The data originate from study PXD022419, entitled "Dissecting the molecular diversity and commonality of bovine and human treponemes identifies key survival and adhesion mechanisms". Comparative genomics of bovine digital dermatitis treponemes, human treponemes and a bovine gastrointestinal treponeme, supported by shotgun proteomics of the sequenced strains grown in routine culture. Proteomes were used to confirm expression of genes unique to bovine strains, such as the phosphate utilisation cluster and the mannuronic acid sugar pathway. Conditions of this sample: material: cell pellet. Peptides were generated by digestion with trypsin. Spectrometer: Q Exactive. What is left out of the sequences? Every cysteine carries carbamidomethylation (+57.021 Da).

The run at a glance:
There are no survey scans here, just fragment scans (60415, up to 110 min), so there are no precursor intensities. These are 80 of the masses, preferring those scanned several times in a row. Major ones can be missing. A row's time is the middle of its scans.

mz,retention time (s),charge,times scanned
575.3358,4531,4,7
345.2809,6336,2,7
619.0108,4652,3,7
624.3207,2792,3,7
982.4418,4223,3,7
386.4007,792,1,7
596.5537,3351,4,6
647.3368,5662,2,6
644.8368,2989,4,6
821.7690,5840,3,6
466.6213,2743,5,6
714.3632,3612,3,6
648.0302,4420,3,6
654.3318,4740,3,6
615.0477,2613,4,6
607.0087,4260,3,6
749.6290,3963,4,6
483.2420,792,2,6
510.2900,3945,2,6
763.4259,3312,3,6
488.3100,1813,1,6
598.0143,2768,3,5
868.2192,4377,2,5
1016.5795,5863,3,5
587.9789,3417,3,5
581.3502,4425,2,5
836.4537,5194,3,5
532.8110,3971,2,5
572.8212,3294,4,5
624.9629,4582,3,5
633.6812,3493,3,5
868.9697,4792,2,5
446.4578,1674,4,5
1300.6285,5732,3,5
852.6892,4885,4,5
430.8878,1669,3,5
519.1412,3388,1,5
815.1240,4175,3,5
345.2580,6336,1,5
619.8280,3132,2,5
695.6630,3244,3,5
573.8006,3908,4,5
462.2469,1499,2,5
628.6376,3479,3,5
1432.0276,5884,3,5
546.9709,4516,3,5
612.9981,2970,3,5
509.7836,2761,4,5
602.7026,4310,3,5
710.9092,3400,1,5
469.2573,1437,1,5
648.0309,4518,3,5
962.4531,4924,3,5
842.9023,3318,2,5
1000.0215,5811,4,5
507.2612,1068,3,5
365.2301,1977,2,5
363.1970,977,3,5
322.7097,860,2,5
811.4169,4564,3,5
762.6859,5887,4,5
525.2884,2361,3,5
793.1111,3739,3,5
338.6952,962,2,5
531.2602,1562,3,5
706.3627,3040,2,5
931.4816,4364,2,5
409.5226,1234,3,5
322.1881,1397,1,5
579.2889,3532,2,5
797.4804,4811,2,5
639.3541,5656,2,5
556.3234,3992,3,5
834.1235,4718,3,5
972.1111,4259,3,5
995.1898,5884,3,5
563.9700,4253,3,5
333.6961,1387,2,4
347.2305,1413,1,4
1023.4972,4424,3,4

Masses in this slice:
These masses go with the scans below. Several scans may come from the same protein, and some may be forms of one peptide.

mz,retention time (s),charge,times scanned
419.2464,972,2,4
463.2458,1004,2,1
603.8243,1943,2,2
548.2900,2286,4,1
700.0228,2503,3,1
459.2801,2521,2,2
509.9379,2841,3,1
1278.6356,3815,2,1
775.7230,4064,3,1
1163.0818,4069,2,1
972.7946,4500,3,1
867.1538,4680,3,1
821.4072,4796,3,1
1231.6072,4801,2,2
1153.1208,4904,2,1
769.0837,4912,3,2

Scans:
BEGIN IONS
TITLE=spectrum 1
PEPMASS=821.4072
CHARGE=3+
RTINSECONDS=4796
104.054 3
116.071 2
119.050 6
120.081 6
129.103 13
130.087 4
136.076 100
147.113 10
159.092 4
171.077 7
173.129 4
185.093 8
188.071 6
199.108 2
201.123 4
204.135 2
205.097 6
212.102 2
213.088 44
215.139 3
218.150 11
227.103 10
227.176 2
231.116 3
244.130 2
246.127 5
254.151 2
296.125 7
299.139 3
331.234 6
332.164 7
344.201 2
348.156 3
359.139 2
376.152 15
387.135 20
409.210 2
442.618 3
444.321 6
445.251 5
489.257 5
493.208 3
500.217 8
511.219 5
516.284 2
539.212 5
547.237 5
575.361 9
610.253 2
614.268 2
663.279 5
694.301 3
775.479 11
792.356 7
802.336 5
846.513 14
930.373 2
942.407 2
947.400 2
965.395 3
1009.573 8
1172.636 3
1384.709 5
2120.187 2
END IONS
Candidate sequences:
1) STNPECIYLPDYYATVMLIAK (prob. 0.99)
Peaks accounted for: 147.113 [y1] | 218.150 [y2] | 331.234 [y3] | 444.321 [y4] | 575.361 [y5] | 775.479 [y7] | 846.513 [y8] | 1009.573 [y9] | 1172.636 [y10] | 1384.709 [y12] | 802.336 [b7] | 965.395 [b8] | 129.103 [y1-H2O] | 130.087 [y1-NH3] | 201.123 [y2-NH3] | 171.077 [b2-H2O] | 511.219 [b5-H2O] | 947.400 [b8-H2O] | 185.093 [PD-CO internal] | 199.108 [PE-CO internal] | 212.102 [NP internal] | 213.088 [PD internal] | 227.103 [PE internal] | 227.176 [LI internal] | 231.116 [VM internal] | 332.164 [TVM internal] | 344.201 [VML internal] | 376.152 [PDY internal] | 387.135 [PEC internal] | 445.251 [TVML internal] | 500.217 [PECI internal] | 539.212 [PDYY internal] | 610.253 [PDYYA internal] | 663.279 [PECIY internal] | 104.054 [imm M] | 136.076 [imm Y]

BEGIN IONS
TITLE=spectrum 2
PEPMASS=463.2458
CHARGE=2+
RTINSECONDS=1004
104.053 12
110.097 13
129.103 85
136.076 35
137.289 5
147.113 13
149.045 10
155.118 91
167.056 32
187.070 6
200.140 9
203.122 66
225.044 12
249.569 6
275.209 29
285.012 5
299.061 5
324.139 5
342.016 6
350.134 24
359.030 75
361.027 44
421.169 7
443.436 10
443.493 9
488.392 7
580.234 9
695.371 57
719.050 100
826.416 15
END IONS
Candidate sequences:
1) VMGEYAKK (prob. 0.90)
Peaks accounted for: 147.113 [y1] | 275.209 [y2] | 695.371 [y6] | 826.416 [y7] | 580.234 [b5] | 129.103 [y1-H2O] | 203.122 [a2] | 350.134 [GEY internal] | 421.169 [GEYA internal] | 104.053 [imm M] | 136.076 [imm Y]

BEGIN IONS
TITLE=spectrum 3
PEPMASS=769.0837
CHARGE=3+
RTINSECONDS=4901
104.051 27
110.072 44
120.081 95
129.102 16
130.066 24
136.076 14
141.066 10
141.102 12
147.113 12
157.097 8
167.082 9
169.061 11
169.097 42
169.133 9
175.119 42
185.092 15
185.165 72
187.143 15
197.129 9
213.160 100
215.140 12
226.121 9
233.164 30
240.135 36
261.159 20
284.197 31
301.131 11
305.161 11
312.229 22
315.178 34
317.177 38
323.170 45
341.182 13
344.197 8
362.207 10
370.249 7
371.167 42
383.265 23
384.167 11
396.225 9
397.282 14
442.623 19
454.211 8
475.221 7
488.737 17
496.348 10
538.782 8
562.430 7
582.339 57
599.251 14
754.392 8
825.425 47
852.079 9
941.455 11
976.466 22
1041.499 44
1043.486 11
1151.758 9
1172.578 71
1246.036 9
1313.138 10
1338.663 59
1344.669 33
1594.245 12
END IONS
Candidate sequences:
1) VLVIAPAATMPSITDAGDFIFR (prob. 0.90)
Peaks accounted for: 175.119 [y1] | 582.339 [y4] | 754.392 [y6] | 825.425 [y7] | 1041.499 [y9] | 1338.663 [y12] | 213.160 [b2] | 312.229 [b3] | 496.348 [b5] | 305.161 [y2-NH3] | 185.165 [a2] | 240.135 [APA internal] | 284.197 [VIA internal] | 341.182 [PAAT internal] | 397.282 [LVIA internal] | 104.051 [imm M] | 120.081 [imm F]

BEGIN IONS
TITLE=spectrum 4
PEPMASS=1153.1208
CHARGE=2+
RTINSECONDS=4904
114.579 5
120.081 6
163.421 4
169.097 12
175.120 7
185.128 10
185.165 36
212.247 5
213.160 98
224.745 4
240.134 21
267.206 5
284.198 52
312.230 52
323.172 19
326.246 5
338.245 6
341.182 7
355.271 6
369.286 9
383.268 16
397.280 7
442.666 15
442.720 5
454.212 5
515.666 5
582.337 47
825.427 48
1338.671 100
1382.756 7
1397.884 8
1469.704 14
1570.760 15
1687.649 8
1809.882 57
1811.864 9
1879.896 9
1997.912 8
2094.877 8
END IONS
Same neutral mass as scan 3, at another charge and at about the same time. Shared peaks include that scan's b2, b3, y1, y4, y7 and y12.
Candidate sequences:
1) VLVIAPAATMPSITDAGDFIFR (prob. 0.90)
Peaks accounted for: 175.120 [y1] | 582.337 [y4] | 825.427 [y7] | 1338.671 [y12] | 1469.704 [y13] | 1570.760 [y14] | 1809.882 [y17] | 213.160 [b2] | 312.230 [b3] | 185.165 [a2] | 169.097 [AP internal] | 185.128 [IA internal] | 240.134 [APA internal] | 284.198 [VIA internal] | 326.246 [LVI internal] | 341.182 [PAAT internal] | 397.280 [LVIA internal] | 120.081 [imm F]

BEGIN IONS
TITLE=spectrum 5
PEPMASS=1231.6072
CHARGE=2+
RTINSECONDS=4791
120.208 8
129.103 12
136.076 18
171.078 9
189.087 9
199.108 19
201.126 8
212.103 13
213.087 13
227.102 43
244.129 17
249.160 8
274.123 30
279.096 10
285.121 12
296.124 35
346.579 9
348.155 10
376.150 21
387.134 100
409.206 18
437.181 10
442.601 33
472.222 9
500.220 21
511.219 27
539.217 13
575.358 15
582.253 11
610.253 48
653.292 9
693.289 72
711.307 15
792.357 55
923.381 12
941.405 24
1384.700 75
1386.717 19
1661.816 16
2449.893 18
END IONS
Candidate sequences:
1) STNPECIYLPDYYATVMLIAK (prob. 0.60)
Peaks accounted for: 575.358 [y5] | 1384.700 [y12] | 189.087 [b2] | 129.103 [y1-H2O] | 201.126 [y2-NH3] | 171.078 [b2-H2O] | 285.121 [b3-H2O] | 511.219 [b5-H2O] | 136.076 [imm Y]

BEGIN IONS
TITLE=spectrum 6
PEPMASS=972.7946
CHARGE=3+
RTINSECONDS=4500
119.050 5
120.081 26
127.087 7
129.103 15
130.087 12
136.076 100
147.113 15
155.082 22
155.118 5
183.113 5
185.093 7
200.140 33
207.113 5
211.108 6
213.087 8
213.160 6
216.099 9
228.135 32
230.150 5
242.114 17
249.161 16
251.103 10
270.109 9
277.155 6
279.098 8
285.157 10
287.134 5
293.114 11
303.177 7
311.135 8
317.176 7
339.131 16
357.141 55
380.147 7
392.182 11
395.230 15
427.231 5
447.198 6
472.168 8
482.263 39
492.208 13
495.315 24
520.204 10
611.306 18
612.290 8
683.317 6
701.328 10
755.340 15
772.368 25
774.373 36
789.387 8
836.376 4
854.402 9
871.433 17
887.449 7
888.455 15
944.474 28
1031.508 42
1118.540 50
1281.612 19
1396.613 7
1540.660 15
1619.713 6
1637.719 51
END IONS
Candidate sequences:
1) NLGFNTAAVLYDPGSDYSSGLYESFTK (prob. 0.99)
Peaks accounted for: 147.113 [y1] | 395.230 [y3] | 482.263 [y4] | 611.306 [y5] | 774.373 [y6] | 887.449 [y7] | 944.474 [y8] | 1031.508 [y9] | 1118.540 [y10] | 1281.612 [y11] | 228.135 [b2] | 285.157 [b3] | 789.387 [b8] | 888.455 [b9] | 129.103 [y1-H2O] | 130.087 [y1-NH3] | 230.150 [y2-H2O] | 1619.713 [y15-H2O] | 211.108 [b2-NH3] | 701.328 [b7-NH3] | 772.368 [b8-NH3] | 871.433 [b9-NH3] | 200.140 [a2] | 127.087 [PG-CO internal] | 155.082 [PG internal] | 185.093 [DP-CO internal] | 213.087 [DP internal] | 213.160 [VL internal] | 216.099 [NT internal] | 242.114 [PGS internal] | 249.161 [LY-CO internal] | 251.103 [YS internal] | 270.109 [DPG internal] | 277.155 [LY internal] | 279.098 [YD internal] | 287.134 [NTA internal] | 293.114 [YE internal] | 357.141 [DPGS internal] | 380.147 [YES internal] | 392.182 [LYD internal] | 520.204 [PGSDY internal] | 120.081 [imm F] | 136.076 [imm Y]

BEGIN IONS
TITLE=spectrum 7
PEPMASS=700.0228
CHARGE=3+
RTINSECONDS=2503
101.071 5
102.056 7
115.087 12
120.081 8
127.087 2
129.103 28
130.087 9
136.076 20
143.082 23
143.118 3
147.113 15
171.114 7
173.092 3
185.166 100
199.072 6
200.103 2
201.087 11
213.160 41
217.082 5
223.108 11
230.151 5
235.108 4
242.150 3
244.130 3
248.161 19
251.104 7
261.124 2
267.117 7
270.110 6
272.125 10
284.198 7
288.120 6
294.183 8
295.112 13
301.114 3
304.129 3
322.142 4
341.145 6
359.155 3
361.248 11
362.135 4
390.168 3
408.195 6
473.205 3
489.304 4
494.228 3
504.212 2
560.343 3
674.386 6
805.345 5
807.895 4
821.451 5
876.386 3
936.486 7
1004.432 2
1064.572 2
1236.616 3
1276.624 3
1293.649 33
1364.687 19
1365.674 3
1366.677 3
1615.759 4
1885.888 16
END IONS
Candidate sequences:
1) IVAAESYAGGDKDFNAQLTK (prob. 0.99)
Peaks accounted for: 147.113 [y1] | 248.161 [y2] | 361.248 [y3] | 489.304 [y4] | 560.343 [y5] | 674.386 [y6] | 821.451 [y7] | 936.486 [y8] | 1064.572 [y9] | 1236.616 [y11] | 1293.649 [y12] | 1364.687 [y13] | 807.895 [y15 2+] | 1885.888 [y18] | 213.160 [b2] | 284.198 [b3] | 129.103 [y1-H2O] | 130.087 [y1-NH3] | 230.151 [y2-H2O] | 1276.624 [y12-NH3] | 185.166 [a2] | 115.087 [AA-CO internal] | 143.082 [AA internal] | 143.118 [VA-CO internal] | 171.114 [VA internal] | 173.092 [AE-CO internal] | 199.072 [ES-H2O internal] | 200.103 [AQ internal] | 201.087 [AE internal] | 217.082 [ES internal] | 223.108 [SY-CO internal] | 235.108 [YA internal] | 242.150 [QL internal] | 244.130 [DK internal] | 251.104 [SY internal] | 270.110 [AES-H2O internal] | 272.125 [AAE internal] | 288.120 [AES internal] | 301.114 [AGGD internal] | 304.129 [SYA-H2O internal] | 322.142 [SYA internal] | 359.155 [DKD internal] | 101.071 [imm Q] | 102.056 [imm E] | 120.081 [imm F] | 136.076 [imm Y]

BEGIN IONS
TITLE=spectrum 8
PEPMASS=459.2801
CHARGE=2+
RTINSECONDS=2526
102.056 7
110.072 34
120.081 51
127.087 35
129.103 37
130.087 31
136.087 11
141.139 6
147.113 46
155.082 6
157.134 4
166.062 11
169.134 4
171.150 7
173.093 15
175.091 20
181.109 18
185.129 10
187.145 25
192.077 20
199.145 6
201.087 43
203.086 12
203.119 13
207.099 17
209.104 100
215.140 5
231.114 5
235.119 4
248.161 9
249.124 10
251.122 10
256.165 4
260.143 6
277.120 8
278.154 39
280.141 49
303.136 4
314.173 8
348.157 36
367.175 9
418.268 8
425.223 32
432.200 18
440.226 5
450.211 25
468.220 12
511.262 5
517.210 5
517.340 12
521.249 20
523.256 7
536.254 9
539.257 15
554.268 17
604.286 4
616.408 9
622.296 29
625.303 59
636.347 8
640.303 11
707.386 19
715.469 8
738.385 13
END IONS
Candidate sequences:
1) AMVVVGLTK (prob. 0.90)
Peaks accounted for: 147.113 [y1] | 248.161 [y2] | 418.268 [y4] | 517.340 [y5] | 616.408 [y6] | 715.469 [y7] | 203.086 [b2] | 129.103 [y1-H2O] | 130.087 [y1-NH3] | 175.091 [a2]
Likely also present: AHASTATIAEFMK, 3+, precursor 459.90. Ions: 209.104 [b2] | 278.154 [y2] | 280.141 [b3] | 367.175 [b4] | 425.223 [y3] | 468.220 [b5] | 539.257 [b6] | 554.268 [y4] | 625.303 [y5] | 640.303 [b7] | 738.385 [y6]

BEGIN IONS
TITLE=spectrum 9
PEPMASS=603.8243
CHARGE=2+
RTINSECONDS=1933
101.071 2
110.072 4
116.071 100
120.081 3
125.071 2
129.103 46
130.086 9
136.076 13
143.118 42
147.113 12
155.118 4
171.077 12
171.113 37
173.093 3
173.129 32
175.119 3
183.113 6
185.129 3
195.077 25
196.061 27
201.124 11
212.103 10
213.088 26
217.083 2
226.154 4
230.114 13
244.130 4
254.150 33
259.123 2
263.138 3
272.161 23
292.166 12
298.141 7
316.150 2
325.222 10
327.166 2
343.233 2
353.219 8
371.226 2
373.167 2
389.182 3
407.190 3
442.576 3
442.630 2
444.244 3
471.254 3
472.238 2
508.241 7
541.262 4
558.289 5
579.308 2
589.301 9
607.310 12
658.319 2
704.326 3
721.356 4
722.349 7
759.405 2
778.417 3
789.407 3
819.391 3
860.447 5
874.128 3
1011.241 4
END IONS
Candidate sequences:
1) VATVYKDTVNP (prob. 0.98)
Peaks accounted for: 116.071 [y1] | 230.114 [y2] | 171.113 [b2] | 272.161 [b3] | 371.226 [b4] | 212.103 [y2-H2O] | 213.088 [y2-NH3] | 819.391 [y7-NH3] | 254.150 [b3-H2O] | 353.219 [b4-H2O] | 759.405 [b7-H2O] | 860.447 [b8-H2O] | 143.118 [a2] | 343.233 [a4] | 173.093 [AT internal] | 173.129 [TV-CO internal] | 183.113 [TV-H2O internal] | 201.124 [TV internal] | 217.083 [DT internal] | 244.130 [KD internal] | 263.138 [VY internal] | 292.166 [YK internal] | 298.141 [DTV-H2O internal] | 316.150 [DTV internal] | 407.190 [YKD internal] | 444.244 [KDTV internal] | 508.241 [YKDT internal] | 136.076 [imm Y]

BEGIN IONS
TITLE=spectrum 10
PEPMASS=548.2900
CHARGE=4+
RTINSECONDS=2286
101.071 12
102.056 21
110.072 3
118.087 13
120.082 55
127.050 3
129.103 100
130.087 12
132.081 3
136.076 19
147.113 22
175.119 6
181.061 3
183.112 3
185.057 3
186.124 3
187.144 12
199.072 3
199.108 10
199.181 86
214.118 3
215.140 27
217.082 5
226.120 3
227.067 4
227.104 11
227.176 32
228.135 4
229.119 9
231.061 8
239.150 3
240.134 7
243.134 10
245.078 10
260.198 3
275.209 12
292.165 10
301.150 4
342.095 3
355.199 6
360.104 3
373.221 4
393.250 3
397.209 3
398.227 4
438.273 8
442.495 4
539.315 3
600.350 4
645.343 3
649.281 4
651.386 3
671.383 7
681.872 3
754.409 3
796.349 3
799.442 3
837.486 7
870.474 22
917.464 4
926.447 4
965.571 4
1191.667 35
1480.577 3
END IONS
Candidate sequences:
1) LIIEDDEGNPEKSVNVYKK (prob. 0.99)
Peaks accounted for: 147.113 [y1] | 275.209 [y2] | 438.273 [y3] | 651.386 [y5] | 837.486 [y7] | 965.571 [y8] | 1191.667 [y10] | 681.872 [y12 2+] | 227.176 [b2] | 129.103 [y1-H2O] | 130.087 [y1-NH3] | 199.181 [a2] | 301.150 [SVN internal] | 342.095 [EDD-H2O internal] | 355.199 [PEK internal] | 360.104 [EDD internal] | 102.056 [imm E] | 136.076 [imm Y]
Likely also present: LLAQANLPTR, 2+, precursor 548.83. Ions: 175.119 [y1] | 373.221 [y3] | 600.350 [y5] | 671.383 [y6] | 799.442 [y7]

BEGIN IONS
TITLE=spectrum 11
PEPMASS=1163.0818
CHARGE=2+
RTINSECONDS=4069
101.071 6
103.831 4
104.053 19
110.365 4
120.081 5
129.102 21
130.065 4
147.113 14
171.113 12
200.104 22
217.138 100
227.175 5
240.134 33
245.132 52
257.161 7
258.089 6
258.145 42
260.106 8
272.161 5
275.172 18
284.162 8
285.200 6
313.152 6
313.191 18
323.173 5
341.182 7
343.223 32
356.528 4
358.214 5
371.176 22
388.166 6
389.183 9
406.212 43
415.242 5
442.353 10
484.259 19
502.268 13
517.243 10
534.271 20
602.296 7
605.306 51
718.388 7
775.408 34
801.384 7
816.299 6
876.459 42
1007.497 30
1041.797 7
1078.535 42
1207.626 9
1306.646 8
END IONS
Candidate sequences:
1) MIIGSLTSGCVQAMTGLAQMQK (prob. 0.99)
Peaks accounted for: 147.113 [y1] | 275.172 [y2] | 406.212 [y3] | 534.271 [y4] | 605.306 [y5] | 718.388 [y6] | 775.408 [y7] | 876.459 [y8] | 1007.497 [y9] | 1078.535 [y10] | 245.132 [b2] | 358.214 [b3] | 415.242 [b4] | 502.268 [b5] | 129.102 [y1-H2O] | 257.161 [y2-H2O] | 258.145 [y2-NH3] | 389.183 [y3-NH3] | 517.243 [y4-NH3] | 484.259 [b5-H2O] | 217.138 [a2] | 171.113 [IG internal] | 200.104 [QA internal] | 227.175 [II internal] | 260.106 [CV internal] | 272.161 [TGL internal] | 388.166 [CVQ internal] | 101.071 [imm Q] | 104.053 [imm M]

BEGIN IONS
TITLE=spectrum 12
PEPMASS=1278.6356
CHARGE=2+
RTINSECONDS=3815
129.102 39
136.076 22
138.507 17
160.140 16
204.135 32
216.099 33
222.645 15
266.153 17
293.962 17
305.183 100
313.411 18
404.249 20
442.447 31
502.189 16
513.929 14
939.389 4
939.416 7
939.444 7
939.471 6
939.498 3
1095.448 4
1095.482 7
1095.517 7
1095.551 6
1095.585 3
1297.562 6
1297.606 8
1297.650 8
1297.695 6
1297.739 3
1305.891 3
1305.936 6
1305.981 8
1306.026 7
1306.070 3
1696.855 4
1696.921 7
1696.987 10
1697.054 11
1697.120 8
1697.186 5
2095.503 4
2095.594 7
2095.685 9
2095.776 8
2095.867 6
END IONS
Candidate sequences:
1) TNSTDPSVLKDTLATMEGQYVTGK (prob. 0.60)
Peaks accounted for: 204.135 [y2] | 305.183 [y3] | 404.249 [y4] | 1297.650 [y12] | 216.099 [b2] | 129.102 [y1-H2O] | 1095.517 [y10-H2O] | 136.076 [imm Y]

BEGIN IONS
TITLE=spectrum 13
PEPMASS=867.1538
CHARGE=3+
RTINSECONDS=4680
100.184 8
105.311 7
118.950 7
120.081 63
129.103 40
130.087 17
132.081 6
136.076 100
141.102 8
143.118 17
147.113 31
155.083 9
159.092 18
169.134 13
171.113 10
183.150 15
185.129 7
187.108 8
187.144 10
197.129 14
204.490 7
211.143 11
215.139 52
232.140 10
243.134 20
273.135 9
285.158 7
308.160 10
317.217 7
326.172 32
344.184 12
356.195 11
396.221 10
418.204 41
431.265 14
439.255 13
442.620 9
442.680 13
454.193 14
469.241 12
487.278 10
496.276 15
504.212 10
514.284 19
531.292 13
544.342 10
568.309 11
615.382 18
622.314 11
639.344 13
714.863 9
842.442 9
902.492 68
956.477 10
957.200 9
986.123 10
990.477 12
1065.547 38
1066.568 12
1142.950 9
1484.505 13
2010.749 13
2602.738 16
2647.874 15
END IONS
Candidate sequences:
1) EITIGIVAPLSGNVAVYGTEALNGIK (prob. 0.90)
Peaks accounted for: 147.113 [y1] | 317.217 [y3] | 431.265 [y4] | 544.342 [y5] | 615.382 [y6] | 902.492 [y9] | 1065.547 [y10] | 243.134 [b2] | 344.184 [b3] | 514.284 [b5] | 129.103 [y1-H2O] | 130.087 [y1-NH3] | 326.172 [b3-H2O] | 439.255 [b4-H2O] | 496.276 [b5-H2O] | 215.139 [a2] | 143.118 [IG-CO internal] | 171.113 [IG internal] | 183.150 [PL-CO internal] | 185.129 [AL internal] | 211.143 [PL internal] | 356.195 [ALNG internal] | 469.241 [PLSGN internal] | 568.309 [PLSGNV internal] | 136.076 [imm Y]

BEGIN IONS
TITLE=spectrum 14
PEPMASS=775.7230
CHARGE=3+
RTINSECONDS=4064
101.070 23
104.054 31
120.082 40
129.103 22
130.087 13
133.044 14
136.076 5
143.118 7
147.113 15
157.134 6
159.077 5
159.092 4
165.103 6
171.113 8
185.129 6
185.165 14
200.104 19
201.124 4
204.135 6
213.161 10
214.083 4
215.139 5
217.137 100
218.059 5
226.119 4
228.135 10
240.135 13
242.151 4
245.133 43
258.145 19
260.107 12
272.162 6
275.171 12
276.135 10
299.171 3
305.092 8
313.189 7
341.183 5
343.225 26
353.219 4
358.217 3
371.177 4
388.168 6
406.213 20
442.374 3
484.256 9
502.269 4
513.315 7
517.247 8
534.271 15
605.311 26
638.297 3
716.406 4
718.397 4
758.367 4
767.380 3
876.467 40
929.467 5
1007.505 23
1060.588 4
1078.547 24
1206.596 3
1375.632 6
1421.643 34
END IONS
The same neutral mass as scan 11, in a different charge state and at about the same time. Shared peaks include that scan's y2, y3, y4, y5, y6, y8, y9 and y10.
Candidate sequences:
1) MIIGSLTSGCVQAMTGLAQMQK (prob. 0.99)
Peaks accounted for: 147.113 [y1] | 275.171 [y2] | 406.213 [y3] | 534.271 [y4] | 605.311 [y5] | 718.397 [y6] | 876.467 [y8] | 1007.505 [y9] | 1078.547 [y10] | 1206.596 [y11] | 245.133 [b2] | 358.217 [b3] | 502.269 [b5] | 716.406 [b7] | 129.103 [y1-H2O] | 130.087 [y1-NH3] | 258.145 [y2-NH3] | 517.247 [y4-NH3] | 484.256 [b5-H2O] | 217.137 [a2] | 143.118 [IG-CO internal] | 157.134 [LA-CO internal] | 159.077 [TG internal] | 171.113 [IG internal] | 185.129 [LA internal] | 200.104 [QA internal] | 201.124 [SL internal] | 215.139 [LT internal] | 218.059 [GC internal] | 228.135 [VQ internal] | 242.151 [GLA internal] | 260.107 [CV internal] | 272.162 [TGL internal] | 299.171 [VQA internal] | 305.092 [SGC internal] | 313.189 [LAQ internal] | 388.168 [CVQ internal] | 101.070 [imm Q] | 104.054 [imm M] | 133.044 [imm C(cam)]

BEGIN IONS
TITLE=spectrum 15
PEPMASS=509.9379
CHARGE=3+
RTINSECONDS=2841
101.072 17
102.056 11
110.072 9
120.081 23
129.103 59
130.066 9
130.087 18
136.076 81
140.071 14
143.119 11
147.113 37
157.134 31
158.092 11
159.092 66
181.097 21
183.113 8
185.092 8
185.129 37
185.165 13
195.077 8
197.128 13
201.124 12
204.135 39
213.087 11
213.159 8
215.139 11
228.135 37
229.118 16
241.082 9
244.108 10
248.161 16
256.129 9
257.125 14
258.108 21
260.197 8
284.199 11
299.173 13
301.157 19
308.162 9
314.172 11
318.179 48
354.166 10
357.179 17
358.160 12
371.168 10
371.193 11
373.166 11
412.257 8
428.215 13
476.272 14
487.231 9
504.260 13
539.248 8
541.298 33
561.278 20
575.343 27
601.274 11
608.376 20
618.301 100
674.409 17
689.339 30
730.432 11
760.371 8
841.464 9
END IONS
Candidate sequences:
1) LAVQEINAAGGWNGK (prob. 0.99)
Peaks accounted for: 147.113 [y1] | 204.135 [y2] | 318.179 [y3] | 504.260 [y4] | 561.278 [y5] | 618.301 [y6] | 689.339 [y7] | 760.371 [y8] | 185.129 [b2] | 284.199 [b3] | 412.257 [b4] | 541.298 [b5] | 129.103 [y1-H2O] | 130.087 [y1-NH3] | 487.231 [y4-NH3] | 601.274 [y6-NH3] | 157.134 [a2] | 228.135 [VQ internal] | 244.108 [GW internal] | 257.125 [NAA internal] | 258.108 [QE internal] | 299.173 [AVQ internal] | 357.179 [VQE internal] | 371.193 [QEI internal] | 428.215 [AVQE internal] | 101.072 [imm Q] | 102.056 [imm E] | 159.092 [imm W]

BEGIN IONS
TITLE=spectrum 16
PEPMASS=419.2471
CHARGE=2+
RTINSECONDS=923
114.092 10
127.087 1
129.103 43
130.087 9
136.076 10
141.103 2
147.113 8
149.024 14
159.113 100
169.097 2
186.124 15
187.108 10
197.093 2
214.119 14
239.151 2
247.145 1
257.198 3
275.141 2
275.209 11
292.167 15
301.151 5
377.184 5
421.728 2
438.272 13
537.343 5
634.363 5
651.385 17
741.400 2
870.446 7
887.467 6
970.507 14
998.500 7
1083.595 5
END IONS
Compared with scan 10, the neutral mass is about 1352.65 Da lighter. The peaks in common include scan 10's y1, y2, y3 and y5.
Candidate sequences:
1) SVNVYKK (prob. 0.99)
Peaks accounted for: 147.113 [y1] | 275.209 [y2] | 438.272 [y3] | 537.343 [y4] | 651.385 [y5] | 187.108 [b2] | 301.151 [b3] | 129.103 [y1-H2O] | 130.087 [y1-NH3] | 257.198 [y2-H2O] | 634.363 [y5-NH3] | 169.097 [b2-H2O] | 159.113 [a2] | 186.124 [VN-CO internal] | 214.119 [VN internal] | 292.167 [YK internal] | 377.184 [NVY internal] | 136.076 [imm Y]

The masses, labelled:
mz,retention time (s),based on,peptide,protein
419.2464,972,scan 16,SVNVYKK,Receptor family ligand-binding protein (A0A0B7H1S7)
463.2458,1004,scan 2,VMGEYAKK,Receptor family ligand-binding protein (A0A0B7H1S7)
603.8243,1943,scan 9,VATVYKDTVNP,Receptor family ligand-binding protein (A0A0B7H1S7)
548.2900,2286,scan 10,LIIEDDEGNPEKSVNVYKK,Receptor family ligand-binding protein (A0A0B7H1S7)
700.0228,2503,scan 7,IVAAESYAGGDKDFNAQLTK,Receptor family ligand-binding protein (A0A0B7H1S7)
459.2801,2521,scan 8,AMVVVGLTK,Receptor family ligand-binding protein (A0A0B7H1S7)
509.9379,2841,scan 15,LAVQEINAAGGWNGK,Receptor family ligand-binding protein (A0A0B7H1S7)
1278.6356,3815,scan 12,TNSTDPSVLKDTLATMEGQYVTGK (uncertain),"Receptor family ligand-binding protein (A0A0B7H1S7), if the peptide is right"
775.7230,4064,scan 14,MIIGSLTSGCVQAMTGLAQMQK,Receptor family ligand-binding protein (A0A0B7H1S7)
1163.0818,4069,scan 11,MIIGSLTSGCVQAMTGLAQMQK,Receptor family ligand-binding protein (A0A0B7H1S7)
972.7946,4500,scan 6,NLGFNTAAVLYDPGSDYSSGLYESFTK,Receptor family ligand-binding protein (A0A0B7H1S7)
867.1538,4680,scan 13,EITIGIVAPLSGNVAVYGTEALNGIK,Receptor family ligand-binding protein (A0A0B7H1S7)
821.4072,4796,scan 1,STNPECIYLPDYYATVMLIAK,Receptor family ligand-binding protein (A0A0B7H1S7)
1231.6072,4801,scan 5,STNPECIYLPDYYATVMLIAK (uncertain),"Receptor family ligand-binding protein (A0A0B7H1S7), if the peptide is right"
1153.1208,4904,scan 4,VLVIAPAATMPSITDAGDFIFR,Receptor family ligand-binding protein (A0A0B7H1S7)
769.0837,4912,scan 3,VLVIAPAATMPSITDAGDFIFR,Receptor family ligand-binding protein (A0A0B7H1S7)

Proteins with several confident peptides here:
- Scans 1, 2, 3, 4, 6, 7, 8, 9, 10, 11, 13, 14, 15 and 16: 12 peptides of Receptor family ligand-binding protein (TPHV1_500009, A0A0B7H1S7, Treponema phagedenis). These scans cover residues 36-76, 80-98, 107-150, 161-195, 204-223, 226-246, 363-371 and 377-387 of its 387 residues. Scans 5 and 12 may belong here too.